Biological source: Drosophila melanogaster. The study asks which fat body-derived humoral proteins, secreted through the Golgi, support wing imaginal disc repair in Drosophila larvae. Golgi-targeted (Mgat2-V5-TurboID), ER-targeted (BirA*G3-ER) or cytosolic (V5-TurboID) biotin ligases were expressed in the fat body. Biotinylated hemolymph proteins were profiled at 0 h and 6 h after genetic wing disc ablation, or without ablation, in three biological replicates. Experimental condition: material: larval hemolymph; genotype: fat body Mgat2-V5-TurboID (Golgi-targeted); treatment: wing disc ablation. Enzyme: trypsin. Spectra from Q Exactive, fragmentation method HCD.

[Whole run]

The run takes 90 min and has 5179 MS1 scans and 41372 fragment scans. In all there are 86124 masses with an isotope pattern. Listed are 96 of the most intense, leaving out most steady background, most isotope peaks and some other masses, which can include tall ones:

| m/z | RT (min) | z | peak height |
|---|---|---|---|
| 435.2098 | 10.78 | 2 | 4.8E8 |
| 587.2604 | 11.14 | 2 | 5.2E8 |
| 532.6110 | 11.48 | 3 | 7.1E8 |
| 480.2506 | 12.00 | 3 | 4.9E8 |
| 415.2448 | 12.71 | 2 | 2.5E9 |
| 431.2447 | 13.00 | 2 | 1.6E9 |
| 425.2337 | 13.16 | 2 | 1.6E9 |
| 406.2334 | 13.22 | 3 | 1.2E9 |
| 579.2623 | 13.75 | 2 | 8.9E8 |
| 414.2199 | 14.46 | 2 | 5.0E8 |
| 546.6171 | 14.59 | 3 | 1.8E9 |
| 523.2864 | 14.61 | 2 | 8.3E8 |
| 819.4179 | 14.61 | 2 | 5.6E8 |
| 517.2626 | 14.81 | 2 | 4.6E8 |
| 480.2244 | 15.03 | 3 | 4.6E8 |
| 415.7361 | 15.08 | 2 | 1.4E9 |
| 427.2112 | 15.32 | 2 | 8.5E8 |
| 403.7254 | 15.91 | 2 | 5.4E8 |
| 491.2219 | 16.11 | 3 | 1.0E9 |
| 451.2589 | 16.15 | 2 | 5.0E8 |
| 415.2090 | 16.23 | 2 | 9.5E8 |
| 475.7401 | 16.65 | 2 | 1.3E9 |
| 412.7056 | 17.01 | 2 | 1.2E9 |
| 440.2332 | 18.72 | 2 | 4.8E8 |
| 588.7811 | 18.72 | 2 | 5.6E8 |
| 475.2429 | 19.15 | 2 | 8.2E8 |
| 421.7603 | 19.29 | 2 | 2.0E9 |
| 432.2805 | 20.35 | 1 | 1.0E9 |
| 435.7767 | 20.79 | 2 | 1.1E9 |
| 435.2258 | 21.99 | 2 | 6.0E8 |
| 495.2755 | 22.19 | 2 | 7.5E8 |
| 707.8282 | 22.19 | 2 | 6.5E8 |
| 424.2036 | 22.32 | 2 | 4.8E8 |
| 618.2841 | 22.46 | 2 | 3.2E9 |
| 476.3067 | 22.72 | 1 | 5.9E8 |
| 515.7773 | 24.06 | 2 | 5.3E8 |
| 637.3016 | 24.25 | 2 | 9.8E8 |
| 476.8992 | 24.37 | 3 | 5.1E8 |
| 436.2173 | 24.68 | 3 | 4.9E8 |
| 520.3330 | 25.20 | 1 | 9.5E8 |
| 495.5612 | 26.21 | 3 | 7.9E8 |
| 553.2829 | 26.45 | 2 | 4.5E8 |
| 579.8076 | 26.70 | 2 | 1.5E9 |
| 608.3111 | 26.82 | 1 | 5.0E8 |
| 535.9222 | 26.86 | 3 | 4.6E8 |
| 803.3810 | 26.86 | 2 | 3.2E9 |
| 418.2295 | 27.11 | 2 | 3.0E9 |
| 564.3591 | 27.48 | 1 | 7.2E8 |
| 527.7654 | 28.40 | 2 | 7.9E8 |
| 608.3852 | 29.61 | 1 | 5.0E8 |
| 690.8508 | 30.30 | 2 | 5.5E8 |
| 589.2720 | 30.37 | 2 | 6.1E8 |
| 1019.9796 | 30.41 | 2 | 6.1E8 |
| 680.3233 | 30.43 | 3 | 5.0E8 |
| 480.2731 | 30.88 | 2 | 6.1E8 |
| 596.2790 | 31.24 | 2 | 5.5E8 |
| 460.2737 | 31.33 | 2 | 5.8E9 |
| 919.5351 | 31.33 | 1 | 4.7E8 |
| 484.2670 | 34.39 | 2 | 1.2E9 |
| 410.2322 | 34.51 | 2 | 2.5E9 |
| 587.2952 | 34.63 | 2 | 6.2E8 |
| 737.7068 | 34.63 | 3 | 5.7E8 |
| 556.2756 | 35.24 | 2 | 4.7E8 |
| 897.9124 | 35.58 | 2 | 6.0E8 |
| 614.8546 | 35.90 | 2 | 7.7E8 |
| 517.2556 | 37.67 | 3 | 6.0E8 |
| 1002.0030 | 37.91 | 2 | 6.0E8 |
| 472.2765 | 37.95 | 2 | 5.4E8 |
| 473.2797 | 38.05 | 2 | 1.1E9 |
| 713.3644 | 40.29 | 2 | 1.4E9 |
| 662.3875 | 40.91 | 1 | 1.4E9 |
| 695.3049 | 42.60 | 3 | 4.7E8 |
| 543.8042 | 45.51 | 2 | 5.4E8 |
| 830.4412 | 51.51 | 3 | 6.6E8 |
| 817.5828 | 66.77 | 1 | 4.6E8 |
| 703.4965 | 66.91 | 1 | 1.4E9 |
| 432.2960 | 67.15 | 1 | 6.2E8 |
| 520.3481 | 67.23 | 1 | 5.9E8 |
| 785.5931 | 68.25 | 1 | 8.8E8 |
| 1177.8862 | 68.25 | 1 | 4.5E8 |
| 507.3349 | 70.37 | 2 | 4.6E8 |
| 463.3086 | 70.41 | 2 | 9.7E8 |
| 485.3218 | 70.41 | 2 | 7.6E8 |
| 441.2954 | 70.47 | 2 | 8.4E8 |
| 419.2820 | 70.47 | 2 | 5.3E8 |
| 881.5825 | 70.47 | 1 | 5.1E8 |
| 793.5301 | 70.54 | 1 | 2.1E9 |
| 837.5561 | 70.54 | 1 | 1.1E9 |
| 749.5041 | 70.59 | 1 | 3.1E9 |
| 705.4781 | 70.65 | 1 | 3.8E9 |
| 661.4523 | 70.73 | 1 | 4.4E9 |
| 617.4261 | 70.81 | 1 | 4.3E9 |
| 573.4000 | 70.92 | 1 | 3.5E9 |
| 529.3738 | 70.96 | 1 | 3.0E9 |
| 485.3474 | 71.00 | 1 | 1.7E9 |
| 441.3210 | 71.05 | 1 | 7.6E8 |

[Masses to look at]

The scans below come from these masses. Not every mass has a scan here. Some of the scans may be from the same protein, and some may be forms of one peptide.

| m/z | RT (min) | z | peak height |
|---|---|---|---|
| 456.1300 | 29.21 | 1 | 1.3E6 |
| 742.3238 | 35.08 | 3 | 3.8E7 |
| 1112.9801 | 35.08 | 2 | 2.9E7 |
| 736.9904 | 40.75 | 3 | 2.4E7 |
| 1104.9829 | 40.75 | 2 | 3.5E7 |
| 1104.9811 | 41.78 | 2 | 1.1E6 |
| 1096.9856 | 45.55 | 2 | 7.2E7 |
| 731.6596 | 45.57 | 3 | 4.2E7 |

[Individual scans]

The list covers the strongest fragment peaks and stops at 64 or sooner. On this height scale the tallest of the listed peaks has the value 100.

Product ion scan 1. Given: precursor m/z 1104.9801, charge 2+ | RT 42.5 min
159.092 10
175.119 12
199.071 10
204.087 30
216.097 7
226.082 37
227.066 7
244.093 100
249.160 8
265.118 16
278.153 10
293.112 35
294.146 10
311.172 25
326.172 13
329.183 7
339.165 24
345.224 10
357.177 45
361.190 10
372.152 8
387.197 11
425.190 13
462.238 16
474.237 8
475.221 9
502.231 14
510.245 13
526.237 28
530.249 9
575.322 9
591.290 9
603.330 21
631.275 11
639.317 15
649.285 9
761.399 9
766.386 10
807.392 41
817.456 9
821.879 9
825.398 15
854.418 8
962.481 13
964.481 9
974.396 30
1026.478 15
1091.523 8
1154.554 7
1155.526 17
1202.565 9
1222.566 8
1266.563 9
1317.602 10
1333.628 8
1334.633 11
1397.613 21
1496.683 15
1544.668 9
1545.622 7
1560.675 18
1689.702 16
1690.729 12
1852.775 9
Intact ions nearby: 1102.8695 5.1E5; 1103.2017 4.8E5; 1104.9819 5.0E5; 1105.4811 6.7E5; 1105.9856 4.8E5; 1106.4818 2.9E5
Marked peaks: imm. W = 159.092 | a2 = 216.097 | b2-H2O = 226.082 | b2-NH3 = 227.066 | b2 = 244.093 | int YE-CO = 265.118 | y2 = 278.153 | int YE = 293.112 | a3 = 329.183 | b3-H2O = 339.165 | b3 = 357.177 | y3-CH4SO = 361.190 | int NQE = 372.152 | y3 = 425.190 | y4-CH4SO = 462.238 | b4-H2O = 502.231 | y4 = 526.237 | y5-CH4SO = 575.322 | b5-H2O = 631.275 | y5 = 639.317 | b5 = 649.285 | y6-CH4SO = 761.399 | y6-H2O = 807.392 | y6 = 825.398 | y8-CH4SO = 962.481 | y8 = 1026.478 | y9-CH4SO = 1091.523 | y9 = 1155.526 | y10-NH3 = 1266.563 | y11-CH4SO = 1333.628 | y11-CH4SO iso1 = 1334.633 | y11 = 1397.613 | y12-CH4SO = 1496.683 | y12 = 1560.675 | y13 = 1689.702 | y14 = 1852.775
First choice: ENIYEYNQESNWLTM(+15.99)MK - tentative, 60% / ENIYEYNQESNWLTMM(+15.99)K - tentative, 40%
The site of the modification is ambiguous.
Protein: Larval serum protein 1 alpha chain (Lsp1alpha, P11995)

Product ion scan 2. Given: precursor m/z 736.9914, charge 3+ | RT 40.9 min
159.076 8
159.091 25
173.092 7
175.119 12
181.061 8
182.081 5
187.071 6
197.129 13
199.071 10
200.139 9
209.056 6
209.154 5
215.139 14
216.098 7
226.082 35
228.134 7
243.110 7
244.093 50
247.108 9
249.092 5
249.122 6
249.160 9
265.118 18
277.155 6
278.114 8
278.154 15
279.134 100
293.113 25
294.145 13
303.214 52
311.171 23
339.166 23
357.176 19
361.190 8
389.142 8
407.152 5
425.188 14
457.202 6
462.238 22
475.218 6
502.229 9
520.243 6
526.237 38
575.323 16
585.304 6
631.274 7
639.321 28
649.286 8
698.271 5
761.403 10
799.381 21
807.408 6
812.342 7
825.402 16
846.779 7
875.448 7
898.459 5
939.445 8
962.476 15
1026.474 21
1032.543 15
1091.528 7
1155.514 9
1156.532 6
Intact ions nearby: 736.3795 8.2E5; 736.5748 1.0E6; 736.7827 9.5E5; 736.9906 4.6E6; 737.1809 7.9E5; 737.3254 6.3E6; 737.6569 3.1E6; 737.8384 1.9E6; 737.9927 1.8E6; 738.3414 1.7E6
Marked peaks: imm. W = 159.091 | a2 = 216.098 | b2-H2O = 226.082 | b2 = 244.093 | y2 = 278.154 | b3-H2O = 339.166 | b3 = 357.176 | y3-CH4SO = 361.190 | y3 = 425.188 | y4-CH4SO = 462.238 | b4-H2O = 502.229 | b4 = 520.243 | y4 = 526.237 | y5-CH4SO = 575.323 | b5-H2O = 631.274 | y5 = 639.321 | b5 = 649.286 | y6-CH4SO = 761.403 | b6 = 812.342 | y6 = 825.402 | y7-CH4SO = 875.448 | y7 = 939.445 | y8-CH4SO = 962.476 | y8 = 1026.474 | y9 = 1155.514
First choice: ENIYEYNQESNWLTM(+15.99)MK - fair, 65% / ENIYEYNQESNWLTMM(+15.99)K - speculative, 30%
The site of the modification is ambiguous.
Protein: Larval serum protein 1 alpha chain (Lsp1alpha, P11995)

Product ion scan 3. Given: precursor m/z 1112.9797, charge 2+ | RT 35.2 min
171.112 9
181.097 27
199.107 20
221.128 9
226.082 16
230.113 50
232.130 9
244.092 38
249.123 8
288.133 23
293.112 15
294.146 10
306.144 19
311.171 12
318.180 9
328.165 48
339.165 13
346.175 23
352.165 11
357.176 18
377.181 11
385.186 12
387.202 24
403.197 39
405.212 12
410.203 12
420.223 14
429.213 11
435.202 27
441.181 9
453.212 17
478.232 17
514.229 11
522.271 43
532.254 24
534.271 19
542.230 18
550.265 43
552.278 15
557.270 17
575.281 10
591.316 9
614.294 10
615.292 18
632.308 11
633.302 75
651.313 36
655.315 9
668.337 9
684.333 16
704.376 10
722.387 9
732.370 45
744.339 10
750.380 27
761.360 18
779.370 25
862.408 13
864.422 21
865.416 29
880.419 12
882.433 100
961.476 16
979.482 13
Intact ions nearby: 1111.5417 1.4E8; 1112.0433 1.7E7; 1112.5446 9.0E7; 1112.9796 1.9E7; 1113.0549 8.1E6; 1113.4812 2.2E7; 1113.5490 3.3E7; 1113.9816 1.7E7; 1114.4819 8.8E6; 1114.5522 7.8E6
Marked peaks: b2-H2O = 226.082 | b2 = 244.092 | y2 = 294.146 | b3-H2O = 339.165 | b3 = 357.176 | y3-CH4SO = 377.181 | y3 = 441.181 | y4-CH4SO = 478.232 | y4 = 542.230 | y5-CH4SO = 591.316 | y5 = 655.315
First choice: ENIYEYNQESNWLTM(+15.99)M(+15.99)K - good, 90%
Protein: Larval serum protein 1 alpha chain (Lsp1alpha, P11995)

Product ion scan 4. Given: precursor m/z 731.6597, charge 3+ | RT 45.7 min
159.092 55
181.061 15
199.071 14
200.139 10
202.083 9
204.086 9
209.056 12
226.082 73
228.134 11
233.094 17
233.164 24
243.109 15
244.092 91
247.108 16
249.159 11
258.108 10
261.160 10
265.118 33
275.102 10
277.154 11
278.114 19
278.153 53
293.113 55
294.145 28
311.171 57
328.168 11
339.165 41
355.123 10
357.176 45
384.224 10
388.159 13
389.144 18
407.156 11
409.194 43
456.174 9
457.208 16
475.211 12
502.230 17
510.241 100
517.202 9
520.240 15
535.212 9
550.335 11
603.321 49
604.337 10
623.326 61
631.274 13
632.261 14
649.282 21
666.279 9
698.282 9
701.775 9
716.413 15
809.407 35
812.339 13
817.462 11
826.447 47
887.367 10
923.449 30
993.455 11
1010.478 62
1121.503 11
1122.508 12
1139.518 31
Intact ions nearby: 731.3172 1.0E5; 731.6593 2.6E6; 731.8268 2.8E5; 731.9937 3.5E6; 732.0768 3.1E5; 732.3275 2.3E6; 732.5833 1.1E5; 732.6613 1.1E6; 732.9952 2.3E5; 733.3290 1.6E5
Compared with scan 3, the neutral mass is about 31.99 Da lighter. Shared peaks include scan 3's b2 and b3. Shifted by that mass: scan 3's y3 to 409.194, y4 to 510.241, y5 to 623.326.
Marked peaks: imm. W = 159.092 | int NI-CO = 200.139 | int SN = 202.083 | b2-H2O = 226.082 | int NI = 228.134 | int TM = 233.094 | int NQ = 243.109 | b2 = 244.092 | y4-NH3^2 = 247.108 | int IY-CO = 249.159 | int QE = 258.108 | int YE-CO = 265.118 | int YE-H2O = 275.102 | int IY = 277.154 | int YN = 278.114 | y2 = 278.153 | int YE = 293.113 | b3-H2O = 339.165 | b3 = 357.176 | int SNW = 388.159 | int EYN-H2O = 389.144 | int EYN = 407.156 | y3 = 409.194 | int YEY = 456.174 | b4-H2O = 502.230 | y4 = 510.241 | int ESNW = 517.202 | b4 = 520.240 | int EYNQ = 535.212 | y5 = 623.326 | b5-H2O = 631.274 | b5-NH3 = 632.261 | b5 = 649.282 | y6 = 809.407 | b6 = 812.339 | y7 = 923.449 | y8-NH3 = 993.455 | y8 = 1010.478 | y9-H2O = 1121.503 | y9-H2O iso1 = 1122.508 | y9 = 1139.518
First choice: ENIYEYNQESNWLTMMK - firm, 99%
Protein: Larval serum protein 1 alpha chain (Lsp1alpha, P11995)

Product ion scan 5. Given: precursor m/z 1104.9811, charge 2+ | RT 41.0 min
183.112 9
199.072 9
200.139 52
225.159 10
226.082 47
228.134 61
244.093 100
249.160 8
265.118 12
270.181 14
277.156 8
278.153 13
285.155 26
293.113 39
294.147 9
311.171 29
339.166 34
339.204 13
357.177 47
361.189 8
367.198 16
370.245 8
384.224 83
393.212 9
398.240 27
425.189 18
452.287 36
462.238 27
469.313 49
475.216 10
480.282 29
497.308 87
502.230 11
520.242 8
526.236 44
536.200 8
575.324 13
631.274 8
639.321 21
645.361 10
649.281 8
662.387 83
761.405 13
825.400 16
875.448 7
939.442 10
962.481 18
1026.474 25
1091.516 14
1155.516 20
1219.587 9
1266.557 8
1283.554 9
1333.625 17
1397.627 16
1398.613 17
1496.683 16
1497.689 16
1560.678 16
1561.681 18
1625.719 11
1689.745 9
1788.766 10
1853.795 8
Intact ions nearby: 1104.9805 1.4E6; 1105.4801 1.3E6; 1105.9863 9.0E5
Relative to scan 3, the neutral mass is about 16.00 Da lighter. Shared peaks include that scan's b2 and b3. Moved by the same mass: scan 3's y2 to 278.153, y3 to 425.189, y4 to 526.236, y5 to 639.321.
Marked peaks: b2-H2O = 226.082 | b2 = 244.093 | y2 = 278.153 | b3-H2O = 339.166 | b3 = 357.177 | y3-CH4SO = 361.189 | y3 = 425.189 | y4-CH4SO = 462.238 | b4-H2O = 502.230 | b4 = 520.242 | y4 = 526.236 | y5-CH4SO = 575.324 | b5-H2O = 631.274 | y5 = 639.321 | b5 = 649.281 | y6-CH4SO = 761.405 | y6 = 825.400 | y7-CH4SO = 875.448 | y7 = 939.442 | y8-CH4SO = 962.481 | y8 = 1026.474 | y9-CH4SO = 1091.516 | y9 = 1155.516 | y10-NH3 = 1266.557 | y11-CH4SO = 1333.625 | y11 = 1397.627 | y12-CH4SO = 1496.683 | y12-CH4SO iso1 = 1497.689 | y12 = 1560.678 | y12 iso1 = 1561.681 | y13-CH4SO = 1625.719
First choice: ENIYEYNQESNWLTM(+15.99)MK - fair, 70% / ENIYEYNQESNWLTMM(+15.99)K - speculative, 30%
The site of the modification is ambiguous.
Protein: Larval serum protein 1 alpha chain (Lsp1alpha, P11995)

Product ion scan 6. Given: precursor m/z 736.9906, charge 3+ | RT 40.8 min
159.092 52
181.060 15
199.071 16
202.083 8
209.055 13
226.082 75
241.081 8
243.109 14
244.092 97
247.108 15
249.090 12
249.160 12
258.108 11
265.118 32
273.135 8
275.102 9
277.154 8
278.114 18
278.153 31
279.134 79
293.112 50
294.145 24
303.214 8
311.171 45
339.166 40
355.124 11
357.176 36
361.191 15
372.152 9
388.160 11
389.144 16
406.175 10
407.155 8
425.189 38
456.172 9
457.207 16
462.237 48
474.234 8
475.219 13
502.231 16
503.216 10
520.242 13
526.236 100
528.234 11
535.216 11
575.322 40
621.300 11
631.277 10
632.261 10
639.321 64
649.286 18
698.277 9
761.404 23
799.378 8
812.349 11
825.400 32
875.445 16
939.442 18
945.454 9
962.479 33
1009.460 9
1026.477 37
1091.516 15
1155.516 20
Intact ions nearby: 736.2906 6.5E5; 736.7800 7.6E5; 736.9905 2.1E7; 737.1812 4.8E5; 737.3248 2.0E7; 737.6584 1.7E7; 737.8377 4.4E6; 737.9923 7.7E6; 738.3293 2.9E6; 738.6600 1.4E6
Relative to scan 3, the neutral mass is about 15.99 Da lighter. Recurring here: scan 3's b2 and b3. Moved by the same mass: scan 3's y2 to 278.153, y3 to 425.189, y4 to 526.236, y5 to 639.321.
Marked peaks: imm. W = 159.092 | int SN = 202.083 | b2-H2O = 226.082 | int NQ = 243.109 | b2 = 244.092 | int TM(+15.99) = 249.090 | int IY-CO = 249.160 | int QE = 258.108 | int YE-CO = 265.118 | int YE-H2O = 275.102 | int IY = 277.154 | int YN = 278.114 | y2 = 278.153 | int YE = 293.112 | b3-H2O = 339.166 | b3 = 357.176 | y3-CH4SO = 361.191 | int NQE = 372.152 | int SNW = 388.160 | int EYN-H2O = 389.144 | int YNQ = 406.175 | int EYN = 407.155 | y3 = 425.189 | y4-CH4SO = 462.237 | b4-H2O = 502.231 | b4-NH3 = 503.216 | b4 = 520.242 | y4 = 526.236 | int EYNQ = 535.216 | y5-CH4SO = 575.322 | b5-H2O = 631.277 | b5-NH3 = 632.261 | y5 = 639.321 | b5 = 649.286 | y6-CH4SO = 761.404 | b6 = 812.349 | y6 = 825.400 | y7-CH4SO = 875.445 | y7 = 939.442 | y8-CH4SO = 962.479 | y8 = 1026.477 | y9-CH4SO = 1091.516 | y9 = 1155.516
First choice: ENIYEYNQESNWLTM(+15.99)MK - fair, 70% / ENIYEYNQESNWLTMM(+15.99)K - speculative, 30%
The site of the modification is ambiguous.
Protein: Larval serum protein 1 alpha chain (Lsp1alpha, P11995)

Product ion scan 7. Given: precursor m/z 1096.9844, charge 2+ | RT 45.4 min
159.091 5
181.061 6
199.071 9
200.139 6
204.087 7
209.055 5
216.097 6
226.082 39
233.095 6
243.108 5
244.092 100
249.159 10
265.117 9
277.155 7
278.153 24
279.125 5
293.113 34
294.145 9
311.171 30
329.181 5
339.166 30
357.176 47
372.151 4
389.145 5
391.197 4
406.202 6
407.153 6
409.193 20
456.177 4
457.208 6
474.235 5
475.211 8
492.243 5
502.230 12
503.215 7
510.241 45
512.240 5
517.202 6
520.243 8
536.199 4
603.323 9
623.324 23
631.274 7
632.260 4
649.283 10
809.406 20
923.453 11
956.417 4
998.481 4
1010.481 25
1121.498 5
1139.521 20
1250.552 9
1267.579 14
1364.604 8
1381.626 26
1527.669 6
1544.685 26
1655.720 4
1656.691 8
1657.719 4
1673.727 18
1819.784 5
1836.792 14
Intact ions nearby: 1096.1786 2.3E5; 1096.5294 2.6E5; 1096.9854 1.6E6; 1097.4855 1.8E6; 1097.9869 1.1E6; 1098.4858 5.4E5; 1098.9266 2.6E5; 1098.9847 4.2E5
The same neutral mass as scan 4, at another charge and at about the same time. Recurring here: scan 4's y2, y3, y4, y5, y6, y7, y8 and y9.
Marked peaks: imm. W = 159.091 | a2 = 216.097 | b2-H2O = 226.082 | int TM = 233.095 | int NQ = 243.108 | b2 = 244.092 | int IY-CO = 249.159 | int YE-CO = 265.117 | int IY = 277.155 | y2 = 278.153 | int YE = 293.113 | a3 = 329.181 | b3-H2O = 339.166 | b3 = 357.176 | int NQE = 372.151 | int EYN-H2O = 389.145 | int NIY = 391.197 | int EYN = 407.153 | y3 = 409.193 | int YEY = 456.177 | a4 = 492.243 | b4-H2O = 502.230 | b4-NH3 = 503.215 | y4 = 510.241 | int ESNW = 517.202 | b4 = 520.243 | y5 = 623.324 | b5-H2O = 631.274 | b5-NH3 = 632.260 | b5 = 649.283 | y6 = 809.406 | y7 = 923.453 | y8 = 1010.481 | y9 = 1139.521 | y10-NH3 = 1250.552 | y10 = 1267.579 | y11-NH3 = 1364.604 | y11 = 1381.626 | y12-NH3 = 1527.669 | y12 = 1544.685 | y13-H2O = 1655.720 | y13-NH3 = 1656.691 | y13 = 1673.727 | y14 = 1836.792
First choice: ENIYEYNQESNWLTMMK - firm, 99%
Protein: Larval serum protein 1 alpha chain (Lsp1alpha, P11995)

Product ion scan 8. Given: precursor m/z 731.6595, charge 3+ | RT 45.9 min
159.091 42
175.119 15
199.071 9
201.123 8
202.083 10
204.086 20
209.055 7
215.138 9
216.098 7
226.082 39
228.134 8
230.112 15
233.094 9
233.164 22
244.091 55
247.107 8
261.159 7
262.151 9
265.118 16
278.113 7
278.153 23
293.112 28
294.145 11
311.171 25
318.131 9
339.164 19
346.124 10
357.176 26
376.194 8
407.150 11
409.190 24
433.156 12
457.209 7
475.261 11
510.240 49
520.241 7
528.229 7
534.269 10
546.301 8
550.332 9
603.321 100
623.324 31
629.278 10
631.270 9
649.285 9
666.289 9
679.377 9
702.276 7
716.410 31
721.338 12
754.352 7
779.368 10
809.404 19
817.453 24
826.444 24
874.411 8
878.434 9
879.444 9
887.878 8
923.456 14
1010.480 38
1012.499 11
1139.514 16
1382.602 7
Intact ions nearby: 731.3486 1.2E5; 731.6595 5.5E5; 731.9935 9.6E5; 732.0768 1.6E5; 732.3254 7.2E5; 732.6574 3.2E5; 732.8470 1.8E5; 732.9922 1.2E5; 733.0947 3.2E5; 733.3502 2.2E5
The same precursor as scan 4 and at about the same time. The peaks in common include scan 4's y2, y3, y4, y5, y6, y7, y8 and y9.
Marked peaks: imm. W = 159.091 | int SN = 202.083 | int LT = 215.138 | a2 = 216.098 | b2-H2O = 226.082 | int NI = 228.134 | int TM = 233.094 | b2 = 244.091 | y4-NH3^2 = 247.107 | int YE-CO = 265.118 | int YN = 278.113 | y2 = 278.153 | int YE = 293.112 | b3-H2O = 339.164 | b3 = 357.176 | y3 = 409.190 | y4 = 510.240 | b4 = 520.241 | y5 = 623.324 | b5-H2O = 631.270 | b5 = 649.285 | y6 = 809.404 | y7 = 923.456 | y8 = 1010.480 | y9 = 1139.514
First choice: ENIYEYNQESNWLTMMK - firm, 99%
Protein: Larval serum protein 1 alpha chain (Lsp1alpha, P11995)

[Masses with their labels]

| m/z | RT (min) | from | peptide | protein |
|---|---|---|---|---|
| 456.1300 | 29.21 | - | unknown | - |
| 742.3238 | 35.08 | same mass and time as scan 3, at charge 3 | ENIYEYNQESNWLTM(+15.99)M(+15.99)K | Lsp1alpha |
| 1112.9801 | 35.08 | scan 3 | ENIYEYNQESNWLTM(+15.99)M(+15.99)K | Lsp1alpha |
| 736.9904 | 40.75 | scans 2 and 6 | ENIYEYNQESNWLTM(+15.99)MK (site uncertain) | Lsp1alpha |
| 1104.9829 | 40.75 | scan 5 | ENIYEYNQESNWLTM(+15.99)MK (site uncertain) | Lsp1alpha |
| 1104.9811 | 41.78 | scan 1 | ENIYEYNQESNWLTM(+15.99)MK (site uncertain) | Lsp1alpha |
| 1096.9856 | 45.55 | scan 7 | ENIYEYNQESNWLTMMK | Lsp1alpha |
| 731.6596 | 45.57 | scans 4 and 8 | ENIYEYNQESNWLTMMK | Lsp1alpha |